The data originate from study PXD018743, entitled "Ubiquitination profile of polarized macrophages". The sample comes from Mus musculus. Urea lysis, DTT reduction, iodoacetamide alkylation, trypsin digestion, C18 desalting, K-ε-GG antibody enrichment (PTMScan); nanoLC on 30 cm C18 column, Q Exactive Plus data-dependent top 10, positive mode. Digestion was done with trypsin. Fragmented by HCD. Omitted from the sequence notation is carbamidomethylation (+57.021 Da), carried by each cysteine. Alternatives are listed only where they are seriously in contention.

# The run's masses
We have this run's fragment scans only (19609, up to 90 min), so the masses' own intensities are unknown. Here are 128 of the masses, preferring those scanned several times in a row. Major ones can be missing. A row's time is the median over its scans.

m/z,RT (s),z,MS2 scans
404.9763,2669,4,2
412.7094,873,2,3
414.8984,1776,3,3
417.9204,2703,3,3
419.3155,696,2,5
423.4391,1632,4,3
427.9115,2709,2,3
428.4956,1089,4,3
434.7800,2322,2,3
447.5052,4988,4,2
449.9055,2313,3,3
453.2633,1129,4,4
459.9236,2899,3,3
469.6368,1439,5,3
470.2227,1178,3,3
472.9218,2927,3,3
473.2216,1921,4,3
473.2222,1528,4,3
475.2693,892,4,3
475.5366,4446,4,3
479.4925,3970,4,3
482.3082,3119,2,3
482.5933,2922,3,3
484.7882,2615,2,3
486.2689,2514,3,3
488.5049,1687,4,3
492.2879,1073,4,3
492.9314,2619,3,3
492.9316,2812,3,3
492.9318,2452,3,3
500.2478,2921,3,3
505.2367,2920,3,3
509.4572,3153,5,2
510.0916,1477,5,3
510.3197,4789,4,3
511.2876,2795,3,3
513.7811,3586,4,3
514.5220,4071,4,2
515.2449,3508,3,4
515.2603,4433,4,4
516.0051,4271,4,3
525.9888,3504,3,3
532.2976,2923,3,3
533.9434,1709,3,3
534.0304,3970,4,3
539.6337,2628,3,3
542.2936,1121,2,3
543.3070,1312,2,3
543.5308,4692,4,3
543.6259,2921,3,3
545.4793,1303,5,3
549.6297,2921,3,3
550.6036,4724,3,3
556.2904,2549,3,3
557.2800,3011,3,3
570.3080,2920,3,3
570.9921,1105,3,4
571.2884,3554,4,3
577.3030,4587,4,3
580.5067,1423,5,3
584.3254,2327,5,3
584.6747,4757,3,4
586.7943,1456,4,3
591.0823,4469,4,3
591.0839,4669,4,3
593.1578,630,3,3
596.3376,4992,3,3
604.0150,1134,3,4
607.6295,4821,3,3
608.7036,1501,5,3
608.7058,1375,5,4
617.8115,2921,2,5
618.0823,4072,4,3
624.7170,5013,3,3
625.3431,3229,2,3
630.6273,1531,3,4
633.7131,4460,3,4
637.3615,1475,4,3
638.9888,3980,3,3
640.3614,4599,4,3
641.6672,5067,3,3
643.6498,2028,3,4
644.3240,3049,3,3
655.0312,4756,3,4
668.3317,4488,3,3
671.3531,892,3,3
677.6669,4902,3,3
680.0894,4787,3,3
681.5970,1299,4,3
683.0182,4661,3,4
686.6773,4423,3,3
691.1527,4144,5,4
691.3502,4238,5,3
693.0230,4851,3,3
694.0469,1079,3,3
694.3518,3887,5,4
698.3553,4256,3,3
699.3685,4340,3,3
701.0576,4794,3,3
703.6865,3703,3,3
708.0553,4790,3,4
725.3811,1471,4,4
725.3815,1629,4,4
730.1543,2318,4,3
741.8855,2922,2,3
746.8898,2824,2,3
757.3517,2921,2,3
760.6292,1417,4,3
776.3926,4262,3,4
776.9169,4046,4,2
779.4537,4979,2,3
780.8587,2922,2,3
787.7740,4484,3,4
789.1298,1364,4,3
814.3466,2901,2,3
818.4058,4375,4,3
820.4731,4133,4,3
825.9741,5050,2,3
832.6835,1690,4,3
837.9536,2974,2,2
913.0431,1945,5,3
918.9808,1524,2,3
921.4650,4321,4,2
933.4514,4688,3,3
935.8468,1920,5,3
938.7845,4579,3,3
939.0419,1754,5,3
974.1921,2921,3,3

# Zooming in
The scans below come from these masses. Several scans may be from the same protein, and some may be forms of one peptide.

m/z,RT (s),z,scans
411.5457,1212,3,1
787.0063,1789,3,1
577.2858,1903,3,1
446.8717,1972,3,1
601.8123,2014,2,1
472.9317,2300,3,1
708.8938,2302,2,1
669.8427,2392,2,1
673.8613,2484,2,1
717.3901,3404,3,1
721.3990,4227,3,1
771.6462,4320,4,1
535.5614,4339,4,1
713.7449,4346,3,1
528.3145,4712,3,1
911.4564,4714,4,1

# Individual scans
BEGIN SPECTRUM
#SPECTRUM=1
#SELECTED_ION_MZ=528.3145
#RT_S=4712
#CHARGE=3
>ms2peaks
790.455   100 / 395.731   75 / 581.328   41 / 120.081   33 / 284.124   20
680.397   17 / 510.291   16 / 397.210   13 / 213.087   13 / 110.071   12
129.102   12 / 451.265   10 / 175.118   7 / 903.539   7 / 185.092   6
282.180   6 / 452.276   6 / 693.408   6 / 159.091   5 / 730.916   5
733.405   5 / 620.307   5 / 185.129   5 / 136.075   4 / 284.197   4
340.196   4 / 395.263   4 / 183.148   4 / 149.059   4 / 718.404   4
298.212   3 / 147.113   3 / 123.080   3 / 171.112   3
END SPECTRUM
Call: DPALLAVIPK(gg)YLR
Chance of being right: 99%
Matched peaks: 790.455 is y5+, 395.731 is y5++, 581.328 is b6+, 284.124 is b3+, 680.397 is b7+, 510.291 is b5+, 397.210 is b4+, 213.087 is b2+, 451.265 is y3+, 175.118 is y1+, 903.539 is y6+, 185.092 is a2+, 282.180 is PAL internal, 452.276 is y6++, 693.408 is y4+, 185.129 is AL internal, 136.075 is imm. Y, 284.197 is LAV internal, 340.196 is PK(gg) internal, 395.263 is PALL internal, 298.212 is ALL internal, 171.112 is AV internal

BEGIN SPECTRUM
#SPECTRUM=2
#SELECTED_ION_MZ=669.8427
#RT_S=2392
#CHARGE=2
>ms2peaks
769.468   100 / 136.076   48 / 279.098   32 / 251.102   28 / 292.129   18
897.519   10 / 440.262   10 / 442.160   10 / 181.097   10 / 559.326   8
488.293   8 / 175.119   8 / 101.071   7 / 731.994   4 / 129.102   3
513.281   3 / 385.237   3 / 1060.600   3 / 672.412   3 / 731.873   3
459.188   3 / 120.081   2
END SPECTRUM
Call: DYYQPLAAK(gg)R
Chance of being right: 99%
Matched peaks: 769.468 is y6+, 136.076 is imm. Y, 279.098 is b2+, 251.102 is a2+, 292.129 is YQ internal, 897.519 is y7+, 442.160 is b3+, 559.326 is y4+, 488.293 is y3+, 175.119 is y1+, 101.071 is imm. Q, 385.237 is y6++, 1060.600 is y8+, 672.412 is y5+

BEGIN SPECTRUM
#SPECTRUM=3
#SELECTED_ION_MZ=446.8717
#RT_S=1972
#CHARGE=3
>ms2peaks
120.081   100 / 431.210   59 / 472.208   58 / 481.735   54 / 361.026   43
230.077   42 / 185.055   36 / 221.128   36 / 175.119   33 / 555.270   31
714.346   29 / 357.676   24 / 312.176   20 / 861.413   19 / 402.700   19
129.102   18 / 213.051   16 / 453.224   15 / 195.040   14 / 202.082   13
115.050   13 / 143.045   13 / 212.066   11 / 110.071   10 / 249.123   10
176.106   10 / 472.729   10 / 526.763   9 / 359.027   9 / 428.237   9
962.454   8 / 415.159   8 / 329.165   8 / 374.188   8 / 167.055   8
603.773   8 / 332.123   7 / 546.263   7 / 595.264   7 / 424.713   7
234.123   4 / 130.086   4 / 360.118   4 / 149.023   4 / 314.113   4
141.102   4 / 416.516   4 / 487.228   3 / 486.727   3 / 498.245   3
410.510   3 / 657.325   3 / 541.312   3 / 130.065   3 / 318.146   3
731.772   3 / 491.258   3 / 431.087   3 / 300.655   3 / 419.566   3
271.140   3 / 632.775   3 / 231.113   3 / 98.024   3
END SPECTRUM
Call: DNFTFK(gg)CHR
Chance of being right: 99%
Matched peaks: 120.081 is imm. F, 431.210 is y5++, 472.208 is y3+, 481.735 is y6++, 230.077 is b2+, 221.128 is FT-CO internal, 175.119 is y1+, 555.270 is y7++, 714.346 is y4+, 357.676 is y4++, 312.176 is y2+, 861.413 is y5+, 213.051 is b2-NH3+, 202.082 is a2+, 212.066 is b2-H2O+, 110.071 is imm. H, 249.123 is FT internal, 472.729 is y6-H2O++, 962.454 is y6+, 603.773 is y8-NH3++, 546.263 is y7-H2O++, 360.118 is b3-NH3+, 491.258 is TFK(gg) internal, 231.113 is FT-H2O internal

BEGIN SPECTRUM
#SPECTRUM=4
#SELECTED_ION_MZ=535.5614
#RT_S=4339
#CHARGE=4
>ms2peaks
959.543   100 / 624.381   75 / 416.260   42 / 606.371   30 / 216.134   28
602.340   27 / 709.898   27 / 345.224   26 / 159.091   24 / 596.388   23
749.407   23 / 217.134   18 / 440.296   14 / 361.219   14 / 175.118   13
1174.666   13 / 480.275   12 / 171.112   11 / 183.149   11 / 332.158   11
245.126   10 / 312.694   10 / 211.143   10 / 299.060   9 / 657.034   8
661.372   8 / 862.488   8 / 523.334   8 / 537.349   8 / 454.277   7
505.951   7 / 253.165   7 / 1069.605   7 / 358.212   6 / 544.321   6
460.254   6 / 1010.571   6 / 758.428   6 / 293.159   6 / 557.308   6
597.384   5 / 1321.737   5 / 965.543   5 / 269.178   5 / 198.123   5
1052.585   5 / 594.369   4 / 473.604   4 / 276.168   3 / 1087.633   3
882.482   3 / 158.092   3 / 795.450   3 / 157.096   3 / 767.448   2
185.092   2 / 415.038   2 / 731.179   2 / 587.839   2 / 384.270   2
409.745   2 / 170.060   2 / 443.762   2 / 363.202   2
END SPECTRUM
Call: GLLRPSPPFSKPLFWAGLR
Chance of being right: 99%
Matched peaks: 959.543 is y8+, 624.381 is b6+, 416.260 is y4+, 606.371 is b6-H2O+, 216.134 is SK internal, 602.340 is y5+, 709.898 is y12++, 345.224 is y3+, 159.091 is imm. W, 596.388 is a6+, 749.407 is y6+, 217.134 is PF-CO internal, 440.296 is b4+, 361.219 is b7++, 175.118 is y1+, 1174.666 is y10+, 480.275 is y8++, 171.112 is b2+, 183.149 is PL-CO internal, 332.158 is PFS internal, 245.126 is PF internal, 312.694 is b6++, 211.143 is PL internal, 661.372 is y11++, 862.488 is y7+, 537.349 is b5+, 454.277 is LRPS internal, 505.951 is y13+++, 358.212 is PLF internal, 544.321 is y9++, 460.254 is PFSK internal, 758.428 is y13++, 293.159 is y5-NH3++, 557.308 is PPFSK internal, 1321.737 is y11+, 269.178 is b5++, 198.123 is SK-H2O internal, 1052.585 is b10+, 473.604 is y12+++, 1087.633 is y9+, 158.092 is y1-NH3+, 157.096 is PS-CO internal, 185.092 is PS internal, 587.839 is y10++, 409.745 is b8++, 363.202 is FSK internal

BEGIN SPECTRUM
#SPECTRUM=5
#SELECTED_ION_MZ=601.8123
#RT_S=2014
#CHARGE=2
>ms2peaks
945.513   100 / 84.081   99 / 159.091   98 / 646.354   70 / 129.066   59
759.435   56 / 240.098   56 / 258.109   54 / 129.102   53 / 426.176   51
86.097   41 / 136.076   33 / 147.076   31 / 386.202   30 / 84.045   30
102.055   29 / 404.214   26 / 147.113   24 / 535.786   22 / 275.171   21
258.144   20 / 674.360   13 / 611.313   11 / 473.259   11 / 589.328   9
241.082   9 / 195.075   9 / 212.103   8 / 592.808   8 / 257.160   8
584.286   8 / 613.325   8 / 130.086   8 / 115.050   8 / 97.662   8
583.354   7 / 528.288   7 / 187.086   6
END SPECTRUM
Call: EQWLK(gg)EQK
Chance of being right: 99%
Matched peaks: 945.513 is y6+, 84.081 is imm. K-NH3, 159.091 is imm. W, 646.354 is y4+, 759.435 is y5+, 240.098 is b2-H2O+, 258.109 is b2+, 129.102 is y1-H2O+, 426.176 is b3-H2O+, 86.097 is imm. L/I, 386.202 is y3-H2O+, 84.045 is imm. E-H2O, 102.055 is a1+, 404.214 is y3+, 147.113 is y1+, 275.171 is y2+, 258.144 is y2-NH3+, 473.259 is y6++, 241.082 is b2-NH3+, 592.808 is prec-H2O++, 257.160 is y2-H2O+, 613.325 is LK(gg)EQ internal, 130.086 is y1-NH3+, 528.288 is y7-H2O++

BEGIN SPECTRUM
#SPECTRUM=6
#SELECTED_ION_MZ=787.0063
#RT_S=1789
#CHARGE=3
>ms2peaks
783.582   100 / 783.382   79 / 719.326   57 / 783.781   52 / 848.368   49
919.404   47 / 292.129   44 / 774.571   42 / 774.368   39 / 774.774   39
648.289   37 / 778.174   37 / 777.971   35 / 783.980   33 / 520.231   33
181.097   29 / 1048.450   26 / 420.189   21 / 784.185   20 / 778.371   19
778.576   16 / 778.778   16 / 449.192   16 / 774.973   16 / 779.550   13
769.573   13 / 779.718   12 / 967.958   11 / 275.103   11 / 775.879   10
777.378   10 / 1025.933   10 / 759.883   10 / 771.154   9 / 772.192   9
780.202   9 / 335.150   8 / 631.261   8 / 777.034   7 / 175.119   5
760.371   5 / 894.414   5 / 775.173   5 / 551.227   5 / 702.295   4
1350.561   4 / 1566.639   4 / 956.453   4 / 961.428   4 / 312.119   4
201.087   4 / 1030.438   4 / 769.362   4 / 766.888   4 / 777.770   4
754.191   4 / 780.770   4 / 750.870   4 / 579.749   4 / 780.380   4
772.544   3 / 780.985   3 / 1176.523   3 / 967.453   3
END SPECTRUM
Call: YQQMK(gg)TDSSQEAEAQANCR
Chance of being right: 99%
Matched peaks: 719.326 is y6+, 848.368 is y7+, 919.404 is y8+, 292.129 is b2+, 648.289 is y5+, 520.231 is y4+, 1048.450 is y9+, 420.189 is b3+, 449.192 is y3+, 275.103 is b2-NH3+, 1025.933 is y17-NH3++, 335.150 is y2+, 631.261 is y5-NH3+, 175.119 is y1+, 894.414 is b6+, 551.227 is b4+, 702.295 is y6-NH3+, 1350.561 is y12+, 1566.639 is y14+, 1030.438 is y9-H2O+, 579.749 is y10-H2O++

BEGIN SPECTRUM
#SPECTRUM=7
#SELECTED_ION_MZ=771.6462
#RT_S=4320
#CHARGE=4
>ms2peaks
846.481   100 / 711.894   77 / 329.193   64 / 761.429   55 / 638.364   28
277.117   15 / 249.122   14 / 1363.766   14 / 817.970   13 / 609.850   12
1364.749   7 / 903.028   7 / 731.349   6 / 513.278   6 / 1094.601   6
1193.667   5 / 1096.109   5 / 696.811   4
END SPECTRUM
Call: FEENK(gg)MSANNLGIVFGPTLLRPPDGPR
Chance of being right: 90%
Matched peaks: 846.481 is y16++, 711.894 is y13++, 329.193 is y3+, 761.429 is y14++, 638.364 is y12++, 277.117 is b2+, 249.122 is a2+, 817.970 is y15++, 609.850 is y11++, 903.028 is y17++, 1096.109 is y21++, 696.811 is b11++

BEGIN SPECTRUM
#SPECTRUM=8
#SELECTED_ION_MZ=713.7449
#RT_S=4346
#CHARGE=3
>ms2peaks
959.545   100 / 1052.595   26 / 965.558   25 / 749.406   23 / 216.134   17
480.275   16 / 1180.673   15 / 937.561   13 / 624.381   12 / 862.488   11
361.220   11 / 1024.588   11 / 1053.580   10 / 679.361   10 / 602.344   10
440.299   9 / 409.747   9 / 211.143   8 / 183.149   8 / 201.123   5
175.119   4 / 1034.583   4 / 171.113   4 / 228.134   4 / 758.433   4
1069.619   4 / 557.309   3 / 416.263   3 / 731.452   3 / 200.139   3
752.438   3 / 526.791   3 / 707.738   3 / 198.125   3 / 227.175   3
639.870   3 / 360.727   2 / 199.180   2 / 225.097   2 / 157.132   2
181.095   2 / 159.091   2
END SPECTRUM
The same neutral mass as scan 4, at another charge and at about the same time. Recurring here: that scan's y1+, y4+, y5+, y6+, y7+, y8+, y8++ and y13++.
Call: GLLRPSPPFSKPLFWAGLR
Chance of being right: 99%
Matched peaks: 959.545 is y8+, 1052.595 is b10+, 965.558 is b9+, 749.406 is y6+, 216.134 is SK internal, 480.275 is y8++, 1180.673 is b11+, 937.561 is a9+, 624.381 is b6+, 862.488 is y7+, 361.220 is b7++, 1024.588 is a10+, 602.344 is y5+, 440.299 is b4+, 409.747 is b8++, 211.143 is PL internal, 183.149 is PL-CO internal, 175.119 is y1+, 1034.583 is b10-H2O+, 171.113 is b2+, 758.433 is y13++, 557.309 is PPFSK internal, 416.263 is y4+, 526.791 is b10++, 707.738 is prec-H2O+++, 198.125 is SK-H2O internal, 227.175 is LL internal, 199.180 is LL-CO internal, 159.091 is imm. W

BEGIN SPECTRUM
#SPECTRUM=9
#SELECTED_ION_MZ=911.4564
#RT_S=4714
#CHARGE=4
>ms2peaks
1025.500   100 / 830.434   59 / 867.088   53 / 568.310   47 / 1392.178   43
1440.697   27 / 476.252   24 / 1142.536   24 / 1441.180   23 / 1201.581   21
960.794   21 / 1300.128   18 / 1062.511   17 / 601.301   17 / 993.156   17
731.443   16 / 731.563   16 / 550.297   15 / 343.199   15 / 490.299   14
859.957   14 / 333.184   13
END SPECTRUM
Call: TLQPGAPPPPSPAFCFQEFTAVVHSFPQDTK(gg)K with an M+2 precursor
Chance of being right: 35%
Next best: TLQPGAPPPPSPAFCFQ(deam)EFTAVVHSFPQDTK(gg)K with an M+1 precursor 25%
Matched peaks, taking the likeliest candidate: 830.434 is y6+, 568.310 is b6+, 476.252 is PPPPS internal, 1201.581 is y9+, 601.301 is y9++, 550.297 is b6-H2O+, 343.199 is b3+, 490.299 is y3+, 859.957 is y14++

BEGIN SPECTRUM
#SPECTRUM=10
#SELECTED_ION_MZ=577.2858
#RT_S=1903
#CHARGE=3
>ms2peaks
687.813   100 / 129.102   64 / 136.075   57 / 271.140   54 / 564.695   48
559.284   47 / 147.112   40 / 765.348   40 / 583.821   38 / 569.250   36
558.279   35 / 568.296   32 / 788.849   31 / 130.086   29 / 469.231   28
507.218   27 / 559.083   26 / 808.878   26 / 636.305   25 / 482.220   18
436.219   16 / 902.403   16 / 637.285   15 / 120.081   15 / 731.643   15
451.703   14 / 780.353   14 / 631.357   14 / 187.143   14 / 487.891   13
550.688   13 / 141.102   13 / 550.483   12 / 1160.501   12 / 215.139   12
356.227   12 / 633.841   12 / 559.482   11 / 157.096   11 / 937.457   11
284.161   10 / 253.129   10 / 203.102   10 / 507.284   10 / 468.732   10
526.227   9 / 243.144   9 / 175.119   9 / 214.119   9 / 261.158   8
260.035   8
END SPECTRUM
Call: LK(gg)TLEEHEAETGMK
Chance of being right: 99%
Matched peaks: 687.813 is y12++, 129.102 is y1-H2O+, 147.112 is y1+, 765.348 is y7+, 130.086 is y1-NH3+, 507.218 is y9-H2O++, 808.878 is y13++, 636.305 is y6+, 436.219 is y4+, 902.403 is y8+, 637.285 is y11++, 451.703 is y8++, 1160.501 is y10+, 356.227 is b2+

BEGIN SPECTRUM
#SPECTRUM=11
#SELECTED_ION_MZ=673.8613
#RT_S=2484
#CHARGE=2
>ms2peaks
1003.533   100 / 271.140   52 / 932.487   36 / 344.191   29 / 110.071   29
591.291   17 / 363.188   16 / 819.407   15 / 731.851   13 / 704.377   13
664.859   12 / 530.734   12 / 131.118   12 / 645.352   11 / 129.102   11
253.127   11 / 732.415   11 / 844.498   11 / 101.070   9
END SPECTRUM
Call: TK(gg)ALDIVESEK
Chance of being right: 99%
Matched peaks: 1003.533 is y9+, 932.487 is y8+, 344.191 is b2+, 591.291 is y5+, 363.188 is y3+, 819.407 is y7+, 704.377 is y6+, 664.859 is prec-H2O++, 129.102 is y1-H2O+

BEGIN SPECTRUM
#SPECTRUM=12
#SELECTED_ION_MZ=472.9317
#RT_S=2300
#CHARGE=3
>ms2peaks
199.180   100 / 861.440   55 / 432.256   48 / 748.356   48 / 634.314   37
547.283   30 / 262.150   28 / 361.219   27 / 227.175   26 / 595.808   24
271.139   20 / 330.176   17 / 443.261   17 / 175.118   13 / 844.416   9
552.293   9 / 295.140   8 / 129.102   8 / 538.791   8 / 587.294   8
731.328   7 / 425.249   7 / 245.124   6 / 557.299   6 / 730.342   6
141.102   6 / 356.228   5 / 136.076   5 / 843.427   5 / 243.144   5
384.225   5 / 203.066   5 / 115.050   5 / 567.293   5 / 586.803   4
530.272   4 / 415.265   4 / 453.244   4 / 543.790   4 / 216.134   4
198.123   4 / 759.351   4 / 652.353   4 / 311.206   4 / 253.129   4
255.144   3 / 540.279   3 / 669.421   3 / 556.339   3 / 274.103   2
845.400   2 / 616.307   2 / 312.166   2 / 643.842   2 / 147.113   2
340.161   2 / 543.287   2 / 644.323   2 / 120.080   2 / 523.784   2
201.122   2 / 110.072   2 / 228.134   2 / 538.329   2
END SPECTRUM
Call: LLSK(gg)LNSDAVSR
Chance of being right: 99%
Matched peaks: 199.180 is a2+, 861.440 is y8+, 432.256 is y4+, 748.356 is y7+, 634.314 is y6+, 547.283 is y5+, 262.150 is y2+, 361.219 is y3+, 227.175 is b2+, 595.808 is y10++, 330.176 is SK(gg) internal, 443.261 is LSK(gg) internal, 175.118 is y1+, 844.416 is y8-NH3+, 552.293 is y9++, 587.294 is y10-NH3++, 731.328 is y7-NH3+, 425.249 is LSK(gg)-H2O internal, 245.124 is y2-NH3+, 557.299 is SK(gg)LN internal, 730.342 is y7-H2O+, 356.228 is K(gg)L internal, 843.427 is y8-H2O+, 203.066 is SD internal, 586.803 is y10-H2O++, 652.353 is y11++, 669.421 is b5+, 556.339 is b4+, 274.103 is SDA internal, 616.307 is y6-H2O+, 312.166 is SK(gg)-H2O internal, 643.842 is y11-NH3++, 543.287 is y9-H2O++, 201.122 is LS internal, 228.134 is LN internal, 538.329 is b4-H2O+

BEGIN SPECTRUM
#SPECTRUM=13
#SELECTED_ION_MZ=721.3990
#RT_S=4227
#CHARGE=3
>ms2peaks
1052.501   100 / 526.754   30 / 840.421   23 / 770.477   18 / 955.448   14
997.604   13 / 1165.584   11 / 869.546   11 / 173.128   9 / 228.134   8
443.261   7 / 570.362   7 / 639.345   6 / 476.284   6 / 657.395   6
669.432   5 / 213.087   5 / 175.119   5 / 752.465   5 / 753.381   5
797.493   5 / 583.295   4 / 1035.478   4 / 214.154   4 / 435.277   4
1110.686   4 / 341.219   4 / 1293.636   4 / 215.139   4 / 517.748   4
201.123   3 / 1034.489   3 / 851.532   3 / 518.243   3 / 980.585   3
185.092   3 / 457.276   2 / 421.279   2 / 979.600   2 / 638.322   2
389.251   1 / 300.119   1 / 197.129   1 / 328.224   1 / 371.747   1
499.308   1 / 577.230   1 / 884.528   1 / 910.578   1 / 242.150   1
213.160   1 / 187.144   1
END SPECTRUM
Call: SLK(gg)TLLVQLPDSNYSTLR
Chance of being right: 99%
Matched peaks: 1052.501 is y9+, 526.754 is y9++, 840.421 is y7+, 770.477 is b6+, 955.448 is y8+, 997.604 is b8+, 1165.584 is y10+, 869.546 is b7+, 173.128 is a2+, 228.134 is VQ internal, 443.261 is b3+, 570.362 is LK(gg)TL internal, 639.345 is y5+, 476.284 is y4+, 657.395 is b5+, 213.087 is PD internal, 175.119 is y1+, 752.465 is b6-H2O+, 583.295 is y10++, 1035.478 is y9-NH3+, 214.154 is QL-CO internal, 435.277 is b7++, 1110.686 is b9+, 341.219 is LVQ internal, 1293.636 is y11+, 215.139 is TL internal, 517.748 is y9-H2O++, 201.123 is b2+, 1034.489 is y9-H2O+, 851.532 is b7-H2O+, 518.243 is y9-NH3++, 980.585 is b8-NH3+, 185.092 is PD-CO internal, 457.276 is LK(gg)T internal, 979.600 is b8-H2O+, 638.322 is y11-H2O++, 389.251 is y3+, 300.119 is PDS internal, 197.129 is TL-H2O internal, 328.224 is TLL internal, 499.308 is b8++, 242.150 is QL internal, 213.160 is LV internal, 187.144 is TL-CO internal

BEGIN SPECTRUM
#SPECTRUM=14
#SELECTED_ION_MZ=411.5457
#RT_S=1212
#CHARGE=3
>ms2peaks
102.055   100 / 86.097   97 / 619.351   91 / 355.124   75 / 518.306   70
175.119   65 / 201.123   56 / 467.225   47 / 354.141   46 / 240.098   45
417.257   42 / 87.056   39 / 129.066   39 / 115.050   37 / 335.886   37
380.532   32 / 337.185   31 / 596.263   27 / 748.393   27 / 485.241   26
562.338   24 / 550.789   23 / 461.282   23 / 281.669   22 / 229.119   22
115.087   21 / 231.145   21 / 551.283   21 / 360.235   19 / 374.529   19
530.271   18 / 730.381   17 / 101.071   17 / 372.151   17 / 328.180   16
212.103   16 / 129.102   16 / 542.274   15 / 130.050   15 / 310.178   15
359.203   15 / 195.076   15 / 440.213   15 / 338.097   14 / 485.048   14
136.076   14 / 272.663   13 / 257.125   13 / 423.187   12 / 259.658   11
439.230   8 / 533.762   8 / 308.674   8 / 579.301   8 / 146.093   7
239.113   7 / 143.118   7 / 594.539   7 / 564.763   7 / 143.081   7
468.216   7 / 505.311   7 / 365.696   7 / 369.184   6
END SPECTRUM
Call: QQDLETTK(gg)R
Chance of being right: 99%
Matched peaks: 102.055 is imm. E, 86.097 is imm. L/I, 619.351 is y4+, 355.124 is b3-NH3+, 518.306 is y3+, 175.119 is y1+, 201.123 is DL-CO internal, 467.225 is b4-H2O+, 354.141 is b3-H2O+, 240.098 is b2-NH3+, 417.257 is y2+, 596.263 is b5-H2O+, 748.393 is y5+, 485.241 is b4+, 229.119 is DL internal, 730.381 is y5-H2O+, 101.071 is a1+, 372.151 is b3+, 310.178 is y4++, 257.125 is b2+, 259.658 is y3++, 239.113 is b2-H2O+, 365.696 is y5-H2O++

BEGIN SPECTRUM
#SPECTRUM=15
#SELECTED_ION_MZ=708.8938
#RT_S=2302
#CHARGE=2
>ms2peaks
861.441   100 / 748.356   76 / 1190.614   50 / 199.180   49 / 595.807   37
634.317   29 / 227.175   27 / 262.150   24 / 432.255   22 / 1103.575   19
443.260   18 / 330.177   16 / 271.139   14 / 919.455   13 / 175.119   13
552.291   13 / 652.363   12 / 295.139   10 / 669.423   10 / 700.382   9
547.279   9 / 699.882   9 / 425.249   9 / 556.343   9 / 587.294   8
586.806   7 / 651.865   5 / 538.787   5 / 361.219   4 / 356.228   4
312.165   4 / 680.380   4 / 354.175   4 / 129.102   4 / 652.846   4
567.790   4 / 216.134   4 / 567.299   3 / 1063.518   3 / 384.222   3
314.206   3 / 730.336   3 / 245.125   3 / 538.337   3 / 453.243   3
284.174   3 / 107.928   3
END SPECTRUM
Same neutral mass as scan 12, in a different charge state and at about the same time. Shared peaks include scan 12's y3+, y4+, y5+, y6+, y7+, y8+, y9++ and y10++.
Call: LLSK(gg)LNSDAVSR
Chance of being right: 99%
Matched peaks: 861.441 is y8+, 748.356 is y7+, 1190.614 is y10+, 199.180 is a2+, 595.807 is y10++, 634.317 is y6+, 227.175 is b2+, 262.150 is y2+, 432.255 is y4+, 1103.575 is y9+, 443.260 is LSK(gg) internal, 330.177 is SK(gg) internal, 175.119 is y1+, 552.291 is y9++, 669.423 is b5+, 700.382 is prec-NH3++, 547.279 is y5+, 699.882 is prec-H2O++, 425.249 is LSK(gg)-H2O internal, 556.343 is b4+, 587.294 is y10-NH3++, 586.806 is y10-H2O++, 361.219 is y3+, 356.228 is K(gg)L internal, 312.165 is SK(gg)-H2O internal, 314.206 is b3+, 245.125 is y2-NH3+, 538.337 is b4-H2O+

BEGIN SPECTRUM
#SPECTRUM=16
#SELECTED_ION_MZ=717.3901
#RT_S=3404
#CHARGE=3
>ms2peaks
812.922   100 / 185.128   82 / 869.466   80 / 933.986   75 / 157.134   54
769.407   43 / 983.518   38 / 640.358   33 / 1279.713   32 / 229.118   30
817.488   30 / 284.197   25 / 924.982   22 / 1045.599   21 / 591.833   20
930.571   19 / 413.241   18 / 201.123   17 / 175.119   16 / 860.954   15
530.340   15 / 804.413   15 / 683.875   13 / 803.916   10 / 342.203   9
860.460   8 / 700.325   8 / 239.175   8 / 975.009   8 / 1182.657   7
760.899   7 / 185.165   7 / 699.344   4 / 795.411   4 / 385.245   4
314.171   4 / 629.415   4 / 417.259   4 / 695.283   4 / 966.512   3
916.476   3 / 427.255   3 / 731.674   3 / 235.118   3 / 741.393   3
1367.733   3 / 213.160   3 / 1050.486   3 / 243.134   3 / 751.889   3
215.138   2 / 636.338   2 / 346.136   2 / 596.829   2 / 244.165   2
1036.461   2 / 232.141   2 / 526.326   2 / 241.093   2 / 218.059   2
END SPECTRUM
Call: ALVELSGNSPHDITSVLK(gg)R
Chance of being right: 99%
Matched peaks: 812.922 is y14++, 185.128 is b2+, 869.466 is y15++, 933.986 is y16++, 157.134 is a2+, 769.407 is y13++, 983.518 is y17++, 640.358 is y10++, 1279.713 is y10+, 229.118 is VE internal, 817.488 is y6+, 284.197 is b3+, 924.982 is y16-H2O++, 1045.599 is y8+, 591.833 is y9++, 930.571 is y7+, 413.241 is b4+, 201.123 is LS internal, 175.119 is y1+, 860.954 is y15-NH3++, 530.340 is y3+, 804.413 is y14-NH3++, 683.875 is y11++, 803.916 is y14-H2O++, 342.203 is LVE internal, 860.460 is y15-H2O++, 975.009 is y17-NH3++, 1182.657 is y9+, 760.899 is y13-NH3++, 185.165 is LV-CO internal, 385.245 is a4+, 629.415 is y4+, 417.259 is y2+, 235.118 is PH internal, 213.160 is LV internal, 243.134 is EL internal, 215.138 is IT internal, 346.136 is SGNS internal, 526.326 is b5+

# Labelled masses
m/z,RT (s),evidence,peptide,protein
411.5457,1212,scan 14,QQDLETTK(gg)R,Gmip
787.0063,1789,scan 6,YQQMK(gg)TDSSQEAEAQANCR,Xpo5
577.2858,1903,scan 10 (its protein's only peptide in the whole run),LK(gg)TLEEHEAETGMK,Hipk3 (rests on one peptide)
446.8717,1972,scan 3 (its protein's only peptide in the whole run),DNFTFK(gg)CHR,Rae1 (rests on one peptide)
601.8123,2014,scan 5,EQWLK(gg)EQK,Gmip
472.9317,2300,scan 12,LLSK(gg)LNSDAVSR,Gmip
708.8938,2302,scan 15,LLSK(gg)LNSDAVSR,Gmip
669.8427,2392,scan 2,DYYQPLAAK(gg)R,Gmip
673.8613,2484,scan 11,TK(gg)ALDIVESEK,Xpo5
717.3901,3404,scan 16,ALVELSGNSPHDITSVLK(gg)R,Gmip
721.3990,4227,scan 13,SLK(gg)TLLVQLPDSNYSTLR,Gmip
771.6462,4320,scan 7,FEENK(gg)MSANNLGIVFGPTLLRPPDGPR,Gmip
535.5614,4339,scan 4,GLLRPSPPFSKPLFWAGLR,Ppox
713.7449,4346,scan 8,GLLRPSPPFSKPLFWAGLR,Ppox
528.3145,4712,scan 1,DPALLAVIPK(gg)YLR,Xpo5
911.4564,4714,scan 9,TLQPGAPPPPSPAFCFQEFTAVVHSFPQDTK(gg)K with an M+2 precursor (only a guess),"Gmip, if the peptide is right"

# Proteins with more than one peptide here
- Scans 1, 6 and 11: 3 peptides of Exportin-5 (Xpo5, Q924C1). These scans cover residues 204-222, 387-399 and 800-810 of its 1204 residues.
- Scans 2, 5, 7, 12, 13, 14, 15 and 16: 7 peptides of GEM-interacting protein (Gmip, Q6PGG2). These scans cover residues 180-189, 201-208, 286-294, 606-624, 669-686, 699-725 and 944-955 of its 971 residues. Scan 9 may belong here too.